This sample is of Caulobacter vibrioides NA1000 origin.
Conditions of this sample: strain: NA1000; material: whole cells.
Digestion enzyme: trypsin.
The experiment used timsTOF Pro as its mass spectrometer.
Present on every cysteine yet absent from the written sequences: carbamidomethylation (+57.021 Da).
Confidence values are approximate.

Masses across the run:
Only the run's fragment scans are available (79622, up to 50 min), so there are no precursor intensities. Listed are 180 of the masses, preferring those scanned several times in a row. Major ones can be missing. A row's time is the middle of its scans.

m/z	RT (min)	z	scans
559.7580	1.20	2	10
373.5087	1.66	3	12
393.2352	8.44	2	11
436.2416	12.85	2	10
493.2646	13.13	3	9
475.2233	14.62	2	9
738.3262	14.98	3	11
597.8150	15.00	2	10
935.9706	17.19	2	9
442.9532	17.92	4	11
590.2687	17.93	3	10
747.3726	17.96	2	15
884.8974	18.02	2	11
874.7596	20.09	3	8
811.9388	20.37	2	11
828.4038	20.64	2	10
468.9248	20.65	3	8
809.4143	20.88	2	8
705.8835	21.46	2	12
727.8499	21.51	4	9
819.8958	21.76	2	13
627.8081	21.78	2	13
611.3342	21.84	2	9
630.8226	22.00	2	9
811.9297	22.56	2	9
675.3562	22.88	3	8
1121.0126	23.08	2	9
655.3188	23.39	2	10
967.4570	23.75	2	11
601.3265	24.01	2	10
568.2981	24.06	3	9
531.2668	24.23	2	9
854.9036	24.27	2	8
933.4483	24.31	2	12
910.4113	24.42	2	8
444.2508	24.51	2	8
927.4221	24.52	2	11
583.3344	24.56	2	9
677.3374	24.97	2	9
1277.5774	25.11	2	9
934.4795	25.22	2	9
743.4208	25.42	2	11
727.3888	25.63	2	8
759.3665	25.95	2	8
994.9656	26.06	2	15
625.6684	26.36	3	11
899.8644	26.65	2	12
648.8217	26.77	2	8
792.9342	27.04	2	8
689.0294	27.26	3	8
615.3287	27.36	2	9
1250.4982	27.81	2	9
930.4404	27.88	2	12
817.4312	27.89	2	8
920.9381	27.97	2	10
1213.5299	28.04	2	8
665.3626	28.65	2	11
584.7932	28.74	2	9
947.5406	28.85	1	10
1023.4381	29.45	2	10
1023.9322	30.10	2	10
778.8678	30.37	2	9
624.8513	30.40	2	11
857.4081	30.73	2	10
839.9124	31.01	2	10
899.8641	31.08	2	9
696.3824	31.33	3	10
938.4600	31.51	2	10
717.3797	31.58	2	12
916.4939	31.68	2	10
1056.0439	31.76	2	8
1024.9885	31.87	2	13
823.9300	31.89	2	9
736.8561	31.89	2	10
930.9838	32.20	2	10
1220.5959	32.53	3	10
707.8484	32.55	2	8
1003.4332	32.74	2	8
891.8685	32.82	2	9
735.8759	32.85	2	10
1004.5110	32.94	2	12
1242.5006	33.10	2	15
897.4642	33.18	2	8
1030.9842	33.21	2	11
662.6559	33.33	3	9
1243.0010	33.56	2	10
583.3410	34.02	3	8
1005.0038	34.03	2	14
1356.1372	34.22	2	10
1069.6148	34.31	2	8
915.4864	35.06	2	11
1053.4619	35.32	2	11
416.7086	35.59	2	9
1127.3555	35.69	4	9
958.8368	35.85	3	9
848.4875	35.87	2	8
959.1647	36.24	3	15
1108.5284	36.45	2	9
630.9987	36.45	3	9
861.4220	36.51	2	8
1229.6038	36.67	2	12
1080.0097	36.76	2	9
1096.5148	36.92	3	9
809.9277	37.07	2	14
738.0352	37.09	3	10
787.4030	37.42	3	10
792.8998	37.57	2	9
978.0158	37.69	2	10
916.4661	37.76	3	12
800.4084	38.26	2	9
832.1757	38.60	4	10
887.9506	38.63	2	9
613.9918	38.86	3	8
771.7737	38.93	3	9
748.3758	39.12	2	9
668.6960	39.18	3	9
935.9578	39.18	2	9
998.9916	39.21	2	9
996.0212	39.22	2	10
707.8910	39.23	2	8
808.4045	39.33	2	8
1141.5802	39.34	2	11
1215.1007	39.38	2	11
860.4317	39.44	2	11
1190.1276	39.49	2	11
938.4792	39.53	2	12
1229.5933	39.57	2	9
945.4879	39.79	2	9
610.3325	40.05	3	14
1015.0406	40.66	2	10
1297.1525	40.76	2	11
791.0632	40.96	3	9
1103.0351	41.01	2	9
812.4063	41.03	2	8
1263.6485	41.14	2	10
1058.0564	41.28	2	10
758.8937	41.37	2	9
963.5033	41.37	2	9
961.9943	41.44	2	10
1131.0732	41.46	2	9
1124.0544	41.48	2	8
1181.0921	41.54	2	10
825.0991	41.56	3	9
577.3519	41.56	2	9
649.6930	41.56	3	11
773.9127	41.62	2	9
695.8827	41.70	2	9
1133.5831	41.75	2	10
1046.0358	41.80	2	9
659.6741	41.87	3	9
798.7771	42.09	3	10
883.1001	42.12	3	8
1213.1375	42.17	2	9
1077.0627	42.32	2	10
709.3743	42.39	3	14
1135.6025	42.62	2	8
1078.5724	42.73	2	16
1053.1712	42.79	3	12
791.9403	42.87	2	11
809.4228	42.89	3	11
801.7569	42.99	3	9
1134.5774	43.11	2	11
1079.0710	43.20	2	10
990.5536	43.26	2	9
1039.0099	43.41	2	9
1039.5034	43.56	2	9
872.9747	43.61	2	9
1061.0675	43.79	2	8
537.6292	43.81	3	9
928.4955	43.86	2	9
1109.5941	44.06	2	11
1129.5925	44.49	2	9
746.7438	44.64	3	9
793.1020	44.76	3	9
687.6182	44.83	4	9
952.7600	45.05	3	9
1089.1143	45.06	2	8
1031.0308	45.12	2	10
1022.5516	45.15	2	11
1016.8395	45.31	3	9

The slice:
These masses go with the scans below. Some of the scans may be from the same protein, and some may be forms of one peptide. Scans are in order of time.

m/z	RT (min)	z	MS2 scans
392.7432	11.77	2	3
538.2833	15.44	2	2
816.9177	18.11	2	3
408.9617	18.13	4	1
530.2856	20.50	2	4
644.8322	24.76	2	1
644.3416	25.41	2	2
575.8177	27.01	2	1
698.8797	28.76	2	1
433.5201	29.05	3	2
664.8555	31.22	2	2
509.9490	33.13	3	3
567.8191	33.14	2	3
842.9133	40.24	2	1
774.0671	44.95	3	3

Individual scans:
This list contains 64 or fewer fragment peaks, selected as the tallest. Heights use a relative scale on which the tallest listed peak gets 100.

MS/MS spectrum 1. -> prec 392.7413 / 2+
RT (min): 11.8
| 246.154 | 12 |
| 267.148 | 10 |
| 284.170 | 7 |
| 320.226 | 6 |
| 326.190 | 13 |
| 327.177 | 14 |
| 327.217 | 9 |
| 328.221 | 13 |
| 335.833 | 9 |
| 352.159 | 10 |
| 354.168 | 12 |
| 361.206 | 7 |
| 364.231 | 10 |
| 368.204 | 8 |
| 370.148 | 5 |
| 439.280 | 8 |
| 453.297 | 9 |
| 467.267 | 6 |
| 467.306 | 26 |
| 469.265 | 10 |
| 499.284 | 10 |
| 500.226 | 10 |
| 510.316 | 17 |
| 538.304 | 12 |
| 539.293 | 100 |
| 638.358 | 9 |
Annotation: 327.217 = b3, 361.206 = y3, 539.293 = b5, 638.358 = b6
Hits:
- AVRPDVK	highly likely
Protein: Pyruvate, phosphate dikinase (CCNA_01538, A0A0H3C7L8) (or a close relative)

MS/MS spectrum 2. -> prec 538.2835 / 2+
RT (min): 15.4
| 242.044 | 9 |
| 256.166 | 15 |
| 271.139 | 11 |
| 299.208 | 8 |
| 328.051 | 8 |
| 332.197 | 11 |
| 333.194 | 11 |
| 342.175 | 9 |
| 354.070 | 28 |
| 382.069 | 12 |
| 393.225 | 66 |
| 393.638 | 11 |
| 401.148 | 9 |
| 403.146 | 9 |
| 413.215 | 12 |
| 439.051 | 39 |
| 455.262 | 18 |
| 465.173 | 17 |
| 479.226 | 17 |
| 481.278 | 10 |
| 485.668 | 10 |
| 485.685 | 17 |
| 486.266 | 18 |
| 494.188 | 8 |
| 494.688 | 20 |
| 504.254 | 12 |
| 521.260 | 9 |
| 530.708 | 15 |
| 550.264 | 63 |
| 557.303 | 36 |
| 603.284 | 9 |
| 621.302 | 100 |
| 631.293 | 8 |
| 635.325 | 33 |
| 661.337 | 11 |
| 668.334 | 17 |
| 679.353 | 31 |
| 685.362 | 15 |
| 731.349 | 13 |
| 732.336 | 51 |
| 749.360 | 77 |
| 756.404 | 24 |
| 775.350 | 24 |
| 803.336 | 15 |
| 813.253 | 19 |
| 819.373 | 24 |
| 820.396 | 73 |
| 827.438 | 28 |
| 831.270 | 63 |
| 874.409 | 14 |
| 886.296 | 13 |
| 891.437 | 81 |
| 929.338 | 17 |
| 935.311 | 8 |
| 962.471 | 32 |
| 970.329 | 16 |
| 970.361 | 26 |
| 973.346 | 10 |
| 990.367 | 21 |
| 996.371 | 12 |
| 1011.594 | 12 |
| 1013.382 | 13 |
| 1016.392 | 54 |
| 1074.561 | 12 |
Annotation: 256.166 = b3, 271.139 = int AAQ, 332.197 = y3, 342.175 = int AAAQ, 455.262 = b5, 479.226 = y4, 486.266 = y5-CH4SO, 550.264 = y5, 557.303 = y6-CH4SO, 621.302 = y6, 685.362 = y7-CH4SO, 732.336 = y7-NH3, 749.360 = y7, 756.404 = y8-CH4SO, 820.396 = y8, 827.438 = y9-CH4SO, 874.409 = y9-NH3, 891.437 = y9, 962.471 = y10
Hits:
- LAAAQAAM(+15.99)ANK	almost certain
Protein: Pyruvate, phosphate dikinase (CCNA_01538, A0A0H3C7L8)

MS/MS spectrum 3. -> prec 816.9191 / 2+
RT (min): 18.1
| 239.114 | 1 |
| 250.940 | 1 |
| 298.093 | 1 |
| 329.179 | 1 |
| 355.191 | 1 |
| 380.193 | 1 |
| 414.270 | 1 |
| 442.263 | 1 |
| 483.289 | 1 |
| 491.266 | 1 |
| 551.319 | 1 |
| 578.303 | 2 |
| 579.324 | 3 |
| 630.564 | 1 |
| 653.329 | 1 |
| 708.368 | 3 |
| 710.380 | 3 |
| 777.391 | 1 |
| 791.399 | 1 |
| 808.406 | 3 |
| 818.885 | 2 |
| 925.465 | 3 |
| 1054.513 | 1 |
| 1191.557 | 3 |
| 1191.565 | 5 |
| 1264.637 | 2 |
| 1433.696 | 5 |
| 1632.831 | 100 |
Annotation: 329.179 = b3, 380.193 = int ELH, 414.270 = a4, 442.263 = b4, 579.324 = b5, 708.368 = b6, 710.380 = y6, 791.399 = b7-H2O, 808.406 = parent-NH3++, 925.465 = y8, 1054.513 = y9, 1191.565 = y10, 1264.637 = b11, 1433.696 = y12, 1632.831 = parent
Hits:
- AKELHETNPMLGHR	almost certain
Protein: Pyruvate, phosphate dikinase (CCNA_01538, A0A0H3C7L8)

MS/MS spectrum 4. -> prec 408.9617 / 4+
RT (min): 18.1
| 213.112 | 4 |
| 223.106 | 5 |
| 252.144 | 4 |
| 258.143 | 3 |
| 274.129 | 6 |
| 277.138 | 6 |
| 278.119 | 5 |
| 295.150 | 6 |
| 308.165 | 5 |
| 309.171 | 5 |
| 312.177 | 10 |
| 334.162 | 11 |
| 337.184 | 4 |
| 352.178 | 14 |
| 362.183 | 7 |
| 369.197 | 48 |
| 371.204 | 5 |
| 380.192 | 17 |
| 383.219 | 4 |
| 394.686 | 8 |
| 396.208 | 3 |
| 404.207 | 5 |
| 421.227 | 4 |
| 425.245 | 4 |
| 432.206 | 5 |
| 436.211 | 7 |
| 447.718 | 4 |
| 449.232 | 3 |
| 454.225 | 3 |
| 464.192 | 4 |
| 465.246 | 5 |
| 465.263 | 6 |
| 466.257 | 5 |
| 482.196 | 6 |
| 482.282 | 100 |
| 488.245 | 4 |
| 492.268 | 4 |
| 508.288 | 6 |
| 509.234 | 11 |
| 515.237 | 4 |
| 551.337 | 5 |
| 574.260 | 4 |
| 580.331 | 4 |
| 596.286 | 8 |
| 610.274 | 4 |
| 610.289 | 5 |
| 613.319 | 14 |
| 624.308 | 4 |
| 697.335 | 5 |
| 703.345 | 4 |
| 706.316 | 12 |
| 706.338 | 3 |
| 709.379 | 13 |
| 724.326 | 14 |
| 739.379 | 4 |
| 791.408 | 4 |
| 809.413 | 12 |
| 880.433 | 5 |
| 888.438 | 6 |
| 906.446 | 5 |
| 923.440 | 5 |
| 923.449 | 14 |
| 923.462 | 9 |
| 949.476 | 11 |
Annotation: 258.143 = int KE, 295.150 = y2-NH3, 312.177 = y2, 352.178 = y9+++, 362.183 = int ELH-H2O, 369.197 = y3, 380.192 = int ELH, 396.208 = b7-H2O++, 425.245 = b4-NH3, 454.225 = y8-H2O++, 465.263 = y4-NH3, 482.196 = int HETN, 482.282 = y4, 508.288 = int KELH, 509.234 = int ELHE, 596.286 = y10++, 613.319 = y5, 624.308 = b11-NH3++, 791.408 = b7-H2O, 809.413 = b7, 923.462 = b8
Hits:
- AKELHETNPMLGHR	almost certain
Protein: Pyruvate, phosphate dikinase (CCNA_01538, A0A0H3C7L8)

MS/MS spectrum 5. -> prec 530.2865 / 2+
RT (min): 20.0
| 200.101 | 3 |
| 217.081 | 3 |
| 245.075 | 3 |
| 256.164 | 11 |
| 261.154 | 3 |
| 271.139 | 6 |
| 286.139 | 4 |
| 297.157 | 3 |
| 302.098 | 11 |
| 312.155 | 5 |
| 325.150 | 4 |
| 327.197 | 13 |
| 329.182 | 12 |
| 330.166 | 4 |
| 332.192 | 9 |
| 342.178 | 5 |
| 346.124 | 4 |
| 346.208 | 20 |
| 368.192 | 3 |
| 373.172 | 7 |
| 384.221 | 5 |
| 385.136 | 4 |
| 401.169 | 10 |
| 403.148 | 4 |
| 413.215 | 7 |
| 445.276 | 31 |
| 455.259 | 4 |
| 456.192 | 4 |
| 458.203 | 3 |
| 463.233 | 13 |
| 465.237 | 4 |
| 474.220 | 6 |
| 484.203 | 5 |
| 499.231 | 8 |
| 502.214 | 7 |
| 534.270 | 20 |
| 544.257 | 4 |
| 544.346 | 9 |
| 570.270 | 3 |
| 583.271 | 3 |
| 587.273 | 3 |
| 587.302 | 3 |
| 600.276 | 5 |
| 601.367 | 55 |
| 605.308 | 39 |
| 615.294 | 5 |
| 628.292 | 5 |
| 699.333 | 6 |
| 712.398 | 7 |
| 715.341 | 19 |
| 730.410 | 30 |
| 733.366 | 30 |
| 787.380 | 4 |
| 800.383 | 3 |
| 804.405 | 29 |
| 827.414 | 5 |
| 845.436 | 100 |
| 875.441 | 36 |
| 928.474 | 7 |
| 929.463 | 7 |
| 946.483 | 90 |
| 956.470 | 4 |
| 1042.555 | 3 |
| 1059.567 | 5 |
Against scan 2, the neutral mass is about 15.99 Da lighter. The peaks in common include scan 2's b3, b5 and y3. Moved by the same mass: that scan's y4 to 463.233, y5 to 534.270, y6 to 605.308, y7 to 733.366, y8 to 804.405.
Annotation: 256.164 = b3, 261.154 = y2, 271.139 = int AAQ, 327.197 = b4, 332.192 = y3, 342.178 = int AAAQ, 455.259 = b5, 463.233 = y4, 465.237 = y10-NH3++, 534.270 = y5, 605.308 = y6, 733.366 = y7, 787.380 = y8-NH3, 804.405 = y8, 875.441 = y9, 929.463 = y10-NH3, 946.483 = y10, 1059.567 = parent
Hits:
- LAAAQAAMANK	almost certain
Protein: Pyruvate, phosphate dikinase (CCNA_01538, A0A0H3C7L8)
Probably co-isolated: ITDEGVVQAK (2+, m/z 530.29): 330.166 = b3, 346.208 = y3, 445.276 = y4, 544.346 = y5, 601.367 = y6, 615.294 = b6, 730.410 = y7, 845.436 = y8

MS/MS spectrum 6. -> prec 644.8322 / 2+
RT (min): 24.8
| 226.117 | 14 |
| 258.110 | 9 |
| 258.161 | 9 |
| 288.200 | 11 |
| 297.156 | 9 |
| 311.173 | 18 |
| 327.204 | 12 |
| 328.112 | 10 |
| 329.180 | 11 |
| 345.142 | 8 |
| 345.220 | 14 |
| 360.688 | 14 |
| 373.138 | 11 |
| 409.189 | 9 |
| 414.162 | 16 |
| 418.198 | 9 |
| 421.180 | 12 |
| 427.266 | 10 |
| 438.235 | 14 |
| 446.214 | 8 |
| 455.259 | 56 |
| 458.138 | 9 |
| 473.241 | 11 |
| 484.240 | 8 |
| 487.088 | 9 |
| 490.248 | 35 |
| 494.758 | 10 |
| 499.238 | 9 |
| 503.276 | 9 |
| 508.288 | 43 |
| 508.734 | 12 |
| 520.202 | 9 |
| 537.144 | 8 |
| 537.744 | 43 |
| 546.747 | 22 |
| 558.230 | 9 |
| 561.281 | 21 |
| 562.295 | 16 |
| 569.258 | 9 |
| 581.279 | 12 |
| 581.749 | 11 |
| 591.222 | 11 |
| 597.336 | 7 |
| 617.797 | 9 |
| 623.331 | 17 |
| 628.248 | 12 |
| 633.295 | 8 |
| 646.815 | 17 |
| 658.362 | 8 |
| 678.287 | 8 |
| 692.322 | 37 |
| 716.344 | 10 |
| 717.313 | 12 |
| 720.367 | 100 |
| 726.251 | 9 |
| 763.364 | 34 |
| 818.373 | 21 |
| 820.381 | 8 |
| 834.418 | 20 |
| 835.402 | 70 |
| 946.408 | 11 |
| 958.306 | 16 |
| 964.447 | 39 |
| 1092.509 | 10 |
Compared with scan 5, the neutral mass is about 229.09 Da heavier. Recurring here: that scan's b4 and b5. Shifted by that mass: that scan's y2 to 490.248 (y4 here), y3 to 561.281 (y5 here), y4 to 692.322 (y6 here), y5 to 763.364 (y7 here), y6 to 834.418 (y8 here).
Annotation: 327.204 = b4, 409.189 = y8-NH3++, 427.266 = a5, 438.235 = b5-NH3, 455.259 = b5, 490.248 = y4, 508.288 = b6-H2O, 508.734 = y10-NH3++, 561.281 = y5, 562.295 = b12-H2O++, 597.336 = b7, 692.322 = y6, 763.364 = y7, 834.418 = y8
Hits:
- LAAAQAAMAN(+0.98)KVE	highly likely
Protein: Pyruvate, phosphate dikinase (CCNA_01538, A0A0H3C7L8)

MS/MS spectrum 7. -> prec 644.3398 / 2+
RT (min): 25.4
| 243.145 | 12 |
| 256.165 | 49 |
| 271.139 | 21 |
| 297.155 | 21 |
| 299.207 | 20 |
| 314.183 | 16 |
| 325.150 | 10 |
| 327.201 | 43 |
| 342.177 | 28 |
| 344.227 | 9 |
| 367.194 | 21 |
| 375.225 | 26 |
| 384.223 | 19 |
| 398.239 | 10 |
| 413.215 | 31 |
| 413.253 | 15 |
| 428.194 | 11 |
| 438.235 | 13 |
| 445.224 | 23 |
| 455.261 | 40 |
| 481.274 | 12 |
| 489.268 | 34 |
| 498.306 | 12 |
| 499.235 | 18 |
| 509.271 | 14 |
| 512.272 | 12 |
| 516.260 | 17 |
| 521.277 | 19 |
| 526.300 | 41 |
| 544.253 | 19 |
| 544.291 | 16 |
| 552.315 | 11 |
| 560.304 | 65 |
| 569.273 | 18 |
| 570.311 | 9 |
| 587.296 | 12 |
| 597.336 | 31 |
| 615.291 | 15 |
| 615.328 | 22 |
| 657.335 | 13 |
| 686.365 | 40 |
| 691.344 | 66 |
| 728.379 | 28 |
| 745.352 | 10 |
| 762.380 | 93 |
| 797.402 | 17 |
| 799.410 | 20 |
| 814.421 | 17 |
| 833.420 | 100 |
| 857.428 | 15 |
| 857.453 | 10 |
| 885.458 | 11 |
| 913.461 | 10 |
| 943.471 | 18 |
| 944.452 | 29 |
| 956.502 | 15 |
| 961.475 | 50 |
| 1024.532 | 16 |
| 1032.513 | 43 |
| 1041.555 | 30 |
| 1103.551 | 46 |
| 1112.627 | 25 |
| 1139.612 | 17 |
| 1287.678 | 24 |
Against scan 6, this peptide measures about 0.98 Da lighter. The peaks in common include scan 6's b4, b5 and b7. Shifted by that mass: scan 6's y4 to 489.268, y5 to 560.304, y6 to 691.344, y7 to 762.380, y8 to 833.420.
Annotation: 243.145 = int NK, 256.165 = b3, 271.139 = int AAQ, 299.207 = a4, 314.183 = int ANK, 327.201 = b4, 342.177 = int AAAQ, 375.225 = y3, 413.253 = int ANKV, 438.235 = b5-NH3, 445.224 = int MANK, 455.261 = b5, 489.268 = y4, 498.306 = a6, 509.271 = b6-NH3, 512.272 = b11-H2O++, 521.277 = b11++, 526.300 = b6, 560.304 = y5, 597.336 = b7, 691.344 = y6, 728.379 = b8, 745.352 = y7-NH3, 762.380 = y7, 799.410 = b9, 833.420 = y8, 885.458 = a10, 913.461 = b10, 943.471 = y9-H2O, 944.452 = y9-NH3, 961.475 = y9, 1024.532 = b11-NH3, 1032.513 = y10, 1041.555 = b11, 1103.551 = y11, 1287.678 = parent
Hits:
- LAAAQAAMANKVE	almost certain
Protein: Pyruvate, phosphate dikinase (CCNA_01538, A0A0H3C7L8)

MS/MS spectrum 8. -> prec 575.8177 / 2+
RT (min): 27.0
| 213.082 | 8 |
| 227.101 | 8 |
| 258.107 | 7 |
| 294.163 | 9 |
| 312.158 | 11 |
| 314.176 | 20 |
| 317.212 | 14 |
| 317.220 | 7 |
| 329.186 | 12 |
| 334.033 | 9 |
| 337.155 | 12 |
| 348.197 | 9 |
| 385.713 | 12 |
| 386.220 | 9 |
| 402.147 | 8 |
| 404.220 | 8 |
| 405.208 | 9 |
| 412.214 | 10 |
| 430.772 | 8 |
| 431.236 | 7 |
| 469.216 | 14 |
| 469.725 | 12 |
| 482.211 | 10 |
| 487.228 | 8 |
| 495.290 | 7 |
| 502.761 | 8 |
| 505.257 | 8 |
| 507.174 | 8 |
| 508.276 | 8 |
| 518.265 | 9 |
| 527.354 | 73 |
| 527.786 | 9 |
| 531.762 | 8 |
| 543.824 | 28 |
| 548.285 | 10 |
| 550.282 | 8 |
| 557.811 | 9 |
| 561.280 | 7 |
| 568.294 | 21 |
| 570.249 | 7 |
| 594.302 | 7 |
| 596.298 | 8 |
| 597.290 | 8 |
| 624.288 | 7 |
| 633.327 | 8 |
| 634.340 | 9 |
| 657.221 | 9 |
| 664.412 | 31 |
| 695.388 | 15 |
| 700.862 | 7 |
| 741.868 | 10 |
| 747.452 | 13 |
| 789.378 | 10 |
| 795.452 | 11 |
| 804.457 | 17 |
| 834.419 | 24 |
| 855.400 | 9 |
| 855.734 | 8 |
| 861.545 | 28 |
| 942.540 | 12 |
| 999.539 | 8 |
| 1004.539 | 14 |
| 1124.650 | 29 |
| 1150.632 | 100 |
Annotation: 227.101 = b2, 317.220 = y3, 469.216 = b4-H2O, 487.228 = b4, 502.761 = b9++, 527.354 = y5, 624.288 = b5, 664.412 = y6, 747.452 = y7-CH4SO, 834.419 = b7, 1004.539 = b9, 1150.632 = parent
Hits:
- PEIM(+15.99)HPLVAK	almost certain
Protein: Pyruvate, phosphate dikinase (CCNA_01538, A0A0H3C7L8)

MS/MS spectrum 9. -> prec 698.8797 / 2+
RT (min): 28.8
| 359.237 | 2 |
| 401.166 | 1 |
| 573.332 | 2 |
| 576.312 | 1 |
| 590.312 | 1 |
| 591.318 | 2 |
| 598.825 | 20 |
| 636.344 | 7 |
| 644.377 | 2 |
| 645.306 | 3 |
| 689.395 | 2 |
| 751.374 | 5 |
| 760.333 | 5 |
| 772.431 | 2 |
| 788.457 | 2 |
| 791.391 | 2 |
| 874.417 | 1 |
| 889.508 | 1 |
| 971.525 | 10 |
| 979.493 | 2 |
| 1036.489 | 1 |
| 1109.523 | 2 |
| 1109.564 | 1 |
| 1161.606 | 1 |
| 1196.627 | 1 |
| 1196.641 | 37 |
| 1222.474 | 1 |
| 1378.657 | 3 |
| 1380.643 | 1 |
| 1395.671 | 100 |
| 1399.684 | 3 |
Annotation: 359.237 = y3, 573.332 = y5, 590.312 = y11-NH3++, 598.825 = y11++, 644.377 = y6, 772.431 = y7, 971.525 = y9, 1196.641 = y11
Hits:
- TVPQAQQAVDLAR	almost certain
Protein: Nickel-cobalt-cadmium resistance protein NccC (CCNA_02806, A0A0H3CA14)
Probably co-isolated: MRELDDLYQGR (2+, m/z 698.34): 636.344 = y5, 645.306 = b5, 751.374 = y6, 760.333 = b6

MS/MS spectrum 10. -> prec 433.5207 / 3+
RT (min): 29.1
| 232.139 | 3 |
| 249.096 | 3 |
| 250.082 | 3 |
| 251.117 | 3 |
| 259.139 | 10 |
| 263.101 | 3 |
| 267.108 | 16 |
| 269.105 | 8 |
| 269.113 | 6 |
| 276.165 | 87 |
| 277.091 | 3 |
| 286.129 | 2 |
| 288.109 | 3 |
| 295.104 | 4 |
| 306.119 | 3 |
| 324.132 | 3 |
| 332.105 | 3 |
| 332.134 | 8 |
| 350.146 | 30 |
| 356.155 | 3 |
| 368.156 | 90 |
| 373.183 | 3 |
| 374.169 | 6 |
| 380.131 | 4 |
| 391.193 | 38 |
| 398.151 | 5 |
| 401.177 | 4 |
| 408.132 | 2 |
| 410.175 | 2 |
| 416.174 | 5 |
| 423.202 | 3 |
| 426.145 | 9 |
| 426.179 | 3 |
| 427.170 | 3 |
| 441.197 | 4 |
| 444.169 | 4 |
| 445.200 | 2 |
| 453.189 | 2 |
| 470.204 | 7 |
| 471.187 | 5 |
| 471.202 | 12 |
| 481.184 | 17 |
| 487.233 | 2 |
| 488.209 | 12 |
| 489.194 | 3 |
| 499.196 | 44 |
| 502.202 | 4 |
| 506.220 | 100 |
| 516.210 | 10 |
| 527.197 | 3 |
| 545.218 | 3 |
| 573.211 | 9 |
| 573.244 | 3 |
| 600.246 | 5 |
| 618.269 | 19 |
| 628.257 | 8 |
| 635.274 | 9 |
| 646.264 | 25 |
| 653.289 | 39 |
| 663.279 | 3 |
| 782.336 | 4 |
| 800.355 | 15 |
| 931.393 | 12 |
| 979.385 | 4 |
Annotation: 249.096 = int EH-H2O, 259.139 = y2-NH3, 263.101 = int FD, 267.108 = int EH, 269.105 = int HM, 276.165 = y2, 332.105 = int DDT, 350.146 = b3-H2O, 368.156 = b3, 373.183 = y3-H2O, 374.169 = y3-NH3, 391.193 = y3, 398.151 = int EHM, 416.174 = int HMF, 471.202 = a4, 481.184 = b4-H2O, 488.209 = y4-H2O, 489.194 = y4-NH3, 499.196 = b4, 506.220 = y4, 545.218 = int EHMF, 618.269 = a5, 628.257 = b5-H2O, 635.274 = y5-H2O, 646.264 = b5, 653.289 = y5, 800.355 = y6, 931.393 = y7
Hits:
- TEHMFFDDTR	almost certain
Protein: Pyruvate, phosphate dikinase (CCNA_01538, A0A0H3C7L8)

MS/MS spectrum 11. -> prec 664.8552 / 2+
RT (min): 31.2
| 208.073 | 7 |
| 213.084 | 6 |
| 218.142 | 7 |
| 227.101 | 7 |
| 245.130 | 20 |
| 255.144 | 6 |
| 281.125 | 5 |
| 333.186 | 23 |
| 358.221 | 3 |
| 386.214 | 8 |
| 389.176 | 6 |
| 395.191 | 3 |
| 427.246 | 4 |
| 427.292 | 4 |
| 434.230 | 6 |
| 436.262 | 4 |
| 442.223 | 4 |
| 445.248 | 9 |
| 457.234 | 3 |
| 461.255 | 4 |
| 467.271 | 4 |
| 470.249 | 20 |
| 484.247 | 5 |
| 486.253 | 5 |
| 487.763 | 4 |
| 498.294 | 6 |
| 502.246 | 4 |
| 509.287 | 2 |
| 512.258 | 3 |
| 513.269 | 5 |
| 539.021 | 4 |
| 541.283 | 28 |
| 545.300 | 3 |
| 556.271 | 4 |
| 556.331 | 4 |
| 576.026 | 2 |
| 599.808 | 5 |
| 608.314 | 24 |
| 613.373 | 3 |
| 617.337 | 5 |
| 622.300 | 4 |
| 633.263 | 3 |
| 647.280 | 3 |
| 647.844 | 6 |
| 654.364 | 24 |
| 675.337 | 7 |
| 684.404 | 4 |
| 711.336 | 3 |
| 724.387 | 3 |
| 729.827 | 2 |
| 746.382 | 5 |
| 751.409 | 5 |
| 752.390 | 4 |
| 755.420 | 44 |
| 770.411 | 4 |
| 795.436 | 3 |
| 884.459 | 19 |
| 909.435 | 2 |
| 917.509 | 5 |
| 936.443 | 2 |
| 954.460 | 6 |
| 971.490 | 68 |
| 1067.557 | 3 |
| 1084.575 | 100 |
Annotation: 245.130 = b2, 333.186 = y3, 358.221 = b3, 445.248 = b4, 470.249 = y4, 486.253 = y9++, 541.283 = y5, 556.271 = b5-H2O, 599.808 = y11-NH3++, 608.314 = y11++, 654.364 = y6, 675.337 = b6, 755.420 = y7, 770.411 = b7-H2O, 884.459 = y8, 954.460 = y9-NH3, 971.490 = y9, 1067.557 = b10, 1084.575 = y10
Hits:
- LMLSETLAHASR	almost certain
Protein: MerR-family transcriptional regulator (CCNA_01840, A0A0H3C8X6)

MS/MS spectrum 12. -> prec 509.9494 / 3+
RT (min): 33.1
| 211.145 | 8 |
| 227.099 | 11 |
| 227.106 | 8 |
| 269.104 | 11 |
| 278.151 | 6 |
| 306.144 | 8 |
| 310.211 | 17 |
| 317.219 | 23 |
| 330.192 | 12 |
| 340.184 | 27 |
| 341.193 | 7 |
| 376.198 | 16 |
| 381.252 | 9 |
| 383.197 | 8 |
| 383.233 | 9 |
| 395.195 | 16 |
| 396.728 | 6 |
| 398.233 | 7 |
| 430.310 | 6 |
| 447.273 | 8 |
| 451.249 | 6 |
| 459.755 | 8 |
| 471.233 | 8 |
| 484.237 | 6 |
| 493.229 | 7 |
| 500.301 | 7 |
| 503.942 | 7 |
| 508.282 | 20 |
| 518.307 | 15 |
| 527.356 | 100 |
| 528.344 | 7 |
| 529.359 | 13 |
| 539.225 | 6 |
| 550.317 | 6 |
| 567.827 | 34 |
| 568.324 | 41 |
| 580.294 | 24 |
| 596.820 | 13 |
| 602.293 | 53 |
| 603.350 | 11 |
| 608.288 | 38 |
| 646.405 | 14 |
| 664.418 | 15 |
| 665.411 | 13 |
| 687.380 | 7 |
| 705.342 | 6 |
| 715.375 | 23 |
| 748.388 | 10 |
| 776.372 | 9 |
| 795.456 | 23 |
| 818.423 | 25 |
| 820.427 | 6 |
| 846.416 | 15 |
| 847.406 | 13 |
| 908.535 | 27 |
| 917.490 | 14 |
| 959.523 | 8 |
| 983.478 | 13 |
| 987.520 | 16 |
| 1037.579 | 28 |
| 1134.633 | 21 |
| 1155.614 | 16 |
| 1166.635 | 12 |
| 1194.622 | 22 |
Compared with scan 8, the neutral mass is about 377.21 Da heavier. Recurring here: scan 8's y3, y5 and y6.
Annotation: 211.145 = int PL, 306.144 = b3-NH3, 310.211 = int PLV, 317.219 = y3, 376.198 = b4-H2O, 381.252 = int PLVA, 395.195 = int PAPE, 398.233 = y7++, 430.310 = y4, 447.273 = int HPLV, 503.942 = parent-H2O+++, 527.356 = y5, 567.827 = y10++, 568.324 = y10++ isotope, 602.293 = b6-H2O, 603.350 = y11++, 608.288 = int PEIMH, 664.418 = y6, 705.342 = int PEIMHP, 715.375 = b7-H2O, 795.456 = y7, 846.416 = b8-H2O, 847.406 = b8-NH3, 908.535 = y8, 983.478 = b9-H2O, 1037.579 = y9, 1134.633 = y10
Hits:
- QPPAPEIMHPLVAK	almost certain
Protein: Pyruvate, phosphate dikinase (CCNA_01538, A0A0H3C7L8)

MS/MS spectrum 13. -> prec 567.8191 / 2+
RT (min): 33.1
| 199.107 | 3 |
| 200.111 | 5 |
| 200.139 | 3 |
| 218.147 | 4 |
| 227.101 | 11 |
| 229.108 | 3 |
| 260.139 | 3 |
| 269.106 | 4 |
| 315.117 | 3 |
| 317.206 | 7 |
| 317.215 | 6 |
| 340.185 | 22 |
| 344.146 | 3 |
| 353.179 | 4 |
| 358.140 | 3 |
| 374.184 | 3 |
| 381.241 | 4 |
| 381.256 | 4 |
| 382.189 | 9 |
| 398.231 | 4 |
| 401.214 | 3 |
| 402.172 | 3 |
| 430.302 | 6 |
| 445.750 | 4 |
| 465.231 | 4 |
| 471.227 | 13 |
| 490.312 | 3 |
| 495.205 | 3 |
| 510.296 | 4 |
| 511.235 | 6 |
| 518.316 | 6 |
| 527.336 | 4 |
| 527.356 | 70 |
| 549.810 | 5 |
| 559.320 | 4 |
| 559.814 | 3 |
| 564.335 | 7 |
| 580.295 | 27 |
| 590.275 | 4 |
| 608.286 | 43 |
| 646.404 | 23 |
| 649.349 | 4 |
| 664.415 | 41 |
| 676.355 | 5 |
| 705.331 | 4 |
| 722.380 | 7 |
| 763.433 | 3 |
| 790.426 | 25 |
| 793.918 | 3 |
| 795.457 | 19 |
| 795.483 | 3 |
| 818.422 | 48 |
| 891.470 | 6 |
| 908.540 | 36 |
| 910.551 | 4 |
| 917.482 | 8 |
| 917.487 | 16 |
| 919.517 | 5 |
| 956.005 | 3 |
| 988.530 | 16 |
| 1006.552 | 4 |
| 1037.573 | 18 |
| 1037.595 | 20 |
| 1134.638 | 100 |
Compared with scan 8, this peptide measures about 16.00 Da lighter. Shared peaks include scan 8's b2, y3, y5 and y6. Moved by the same mass: that scan's b4 to 471.227, b5 to 608.286, b7 to 818.422, b9 to 988.530.
Annotation: 199.107 = a2, 200.139 = y2-H2O, 218.147 = y2, 227.101 = b2, 269.106 = int MH, 317.215 = y3, 340.185 = b3, 353.179 = b6++, 382.189 = int IMH, 398.231 = y7++, 430.302 = y4, 471.227 = b4, 510.296 = y9-H2O++, 511.235 = int EIMH, 527.356 = y5, 590.275 = b5-H2O, 608.286 = b5, 664.415 = y6, 705.331 = b6, 790.426 = a7, 795.457 = y7, 818.422 = b7, 908.540 = y8, 917.487 = b8, 988.530 = b9, 1037.573 = y9, 1134.638 = parent
Hits:
- PEIMHPLVAK	almost certain
Protein: Pyruvate, phosphate dikinase (CCNA_01538, A0A0H3C7L8)

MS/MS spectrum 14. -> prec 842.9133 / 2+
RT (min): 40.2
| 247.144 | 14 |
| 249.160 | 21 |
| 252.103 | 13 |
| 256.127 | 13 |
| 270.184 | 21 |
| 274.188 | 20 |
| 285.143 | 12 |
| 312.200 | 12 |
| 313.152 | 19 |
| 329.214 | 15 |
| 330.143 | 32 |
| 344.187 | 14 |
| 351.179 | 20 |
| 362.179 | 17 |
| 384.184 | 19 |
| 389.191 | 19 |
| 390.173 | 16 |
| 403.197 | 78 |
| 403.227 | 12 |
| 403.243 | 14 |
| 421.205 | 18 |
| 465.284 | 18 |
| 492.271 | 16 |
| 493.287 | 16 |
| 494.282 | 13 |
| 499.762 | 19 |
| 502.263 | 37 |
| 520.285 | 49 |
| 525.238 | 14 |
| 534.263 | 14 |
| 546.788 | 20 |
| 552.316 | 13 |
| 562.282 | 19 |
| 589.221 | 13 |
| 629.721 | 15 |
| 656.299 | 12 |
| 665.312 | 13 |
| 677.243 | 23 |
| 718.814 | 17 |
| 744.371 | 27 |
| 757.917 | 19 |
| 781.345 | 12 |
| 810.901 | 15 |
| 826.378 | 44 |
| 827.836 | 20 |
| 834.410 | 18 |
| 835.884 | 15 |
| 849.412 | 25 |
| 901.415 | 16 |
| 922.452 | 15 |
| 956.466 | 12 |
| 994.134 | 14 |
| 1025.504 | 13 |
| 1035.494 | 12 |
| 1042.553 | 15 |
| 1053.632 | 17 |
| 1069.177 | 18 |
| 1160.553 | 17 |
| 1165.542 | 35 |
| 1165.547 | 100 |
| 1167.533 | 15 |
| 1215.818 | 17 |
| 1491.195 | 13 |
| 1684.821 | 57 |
Annotation: 270.184 = b3, 274.188 = y2, 403.227 = y3, 502.263 = b5-H2O, 520.285 = b5, 534.263 = y4, 656.299 = y10-NH3++, 826.378 = y6, 834.410 = parent-NH3++, 922.452 = y7-NH3, 1165.547 = y9, 1684.821 = parent
Hits:
- LGVSYPEIYEMQ(+0.98)VR	more likely than not
Protein: Pyruvate, phosphate dikinase (CCNA_01538, A0A0H3C7L8), if the peptide is right

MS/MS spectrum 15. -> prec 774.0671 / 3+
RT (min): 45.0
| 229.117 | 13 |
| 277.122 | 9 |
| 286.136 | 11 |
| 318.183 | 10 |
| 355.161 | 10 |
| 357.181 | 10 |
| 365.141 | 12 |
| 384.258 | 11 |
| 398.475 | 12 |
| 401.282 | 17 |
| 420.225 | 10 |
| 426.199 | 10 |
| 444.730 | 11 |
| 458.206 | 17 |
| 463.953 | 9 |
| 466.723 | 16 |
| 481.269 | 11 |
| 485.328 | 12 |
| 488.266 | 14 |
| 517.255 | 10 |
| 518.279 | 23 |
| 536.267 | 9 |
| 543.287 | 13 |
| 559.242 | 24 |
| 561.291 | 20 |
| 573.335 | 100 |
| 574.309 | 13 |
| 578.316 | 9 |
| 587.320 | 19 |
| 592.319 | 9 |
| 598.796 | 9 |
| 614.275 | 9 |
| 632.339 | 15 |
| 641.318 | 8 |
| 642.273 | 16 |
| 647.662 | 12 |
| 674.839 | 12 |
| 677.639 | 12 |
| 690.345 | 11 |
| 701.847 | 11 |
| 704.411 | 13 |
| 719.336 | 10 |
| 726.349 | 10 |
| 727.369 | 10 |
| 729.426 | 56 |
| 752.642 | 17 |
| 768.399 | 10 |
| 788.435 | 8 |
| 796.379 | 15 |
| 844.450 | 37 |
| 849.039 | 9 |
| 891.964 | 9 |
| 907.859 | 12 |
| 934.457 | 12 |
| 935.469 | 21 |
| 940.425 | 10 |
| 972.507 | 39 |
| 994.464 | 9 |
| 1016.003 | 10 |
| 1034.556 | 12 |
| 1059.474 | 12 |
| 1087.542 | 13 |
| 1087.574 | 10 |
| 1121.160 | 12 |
Annotation: 318.183 = b3, 384.258 = y3-NH3, 401.282 = y3, 573.335 = y5, 674.839 = b12++, 690.345 = b6, 729.426 = y7, 768.399 = parent-NH3+++, 796.379 = b14++, 844.450 = y8, 934.457 = b8, 972.507 = y9, 1087.542 = y10
Hits:
- GIFEKDPFVSLDQDGVGDLIR	highly likely
Protein: Pyruvate, phosphate dikinase (CCNA_01538, A0A0H3C7L8)

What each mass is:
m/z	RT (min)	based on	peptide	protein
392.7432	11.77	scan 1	AVRPDVK	Pyruvate, phosphate dikinase (A0A0H3C7L8) (or a close relative)
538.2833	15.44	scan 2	LAAAQAAM(+15.99)ANK	Pyruvate, phosphate dikinase (A0A0H3C7L8)
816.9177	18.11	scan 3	AKELHETNPMLGHR	Pyruvate, phosphate dikinase (A0A0H3C7L8)
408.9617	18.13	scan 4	AKELHETNPMLGHR	Pyruvate, phosphate dikinase (A0A0H3C7L8)
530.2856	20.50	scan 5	LAAAQAAMANK	Pyruvate, phosphate dikinase (A0A0H3C7L8)
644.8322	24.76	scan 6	LAAAQAAMAN(+0.98)KVE	Pyruvate, phosphate dikinase (A0A0H3C7L8)
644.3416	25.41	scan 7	LAAAQAAMANKVE	Pyruvate, phosphate dikinase (A0A0H3C7L8)
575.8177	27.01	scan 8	PEIM(+15.99)HPLVAK	Pyruvate, phosphate dikinase (A0A0H3C7L8)
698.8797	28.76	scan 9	TVPQAQQAVDLAR	Nickel-cobalt-cadmium resistance protein NccC (A0A0H3CA14)
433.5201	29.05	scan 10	TEHMFFDDTR	Pyruvate, phosphate dikinase (A0A0H3C7L8)
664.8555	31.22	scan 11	LMLSETLAHASR	MerR-family transcriptional regulator (A0A0H3C8X6)
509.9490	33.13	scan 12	QPPAPEIMHPLVAK	Pyruvate, phosphate dikinase (A0A0H3C7L8)
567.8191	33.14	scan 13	PEIMHPLVAK	Pyruvate, phosphate dikinase (A0A0H3C7L8)
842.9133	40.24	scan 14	LGVSYPEIYEMQ(+0.98)VR (uncertain)	Pyruvate, phosphate dikinase (A0A0H3C7L8), if the peptide is right
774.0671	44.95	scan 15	GIFEKDPFVSLDQDGVGDLIR	Pyruvate, phosphate dikinase (A0A0H3C7L8)

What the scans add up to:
- Scans 1, 2, 3, 4, 5, 6, 7, 8, 10, 12, 13 and 15: 8 peptides of Pyruvate, phosphate dikinase (CCNA_01538, A0A0H3C7L8). These scans cover residues 582-591, 672-685, 717-730, 813-833, 841-847 and 884-896 of its 896 residues. 1 of the peptides could also come from a close relative. Scan 14 may belong here too.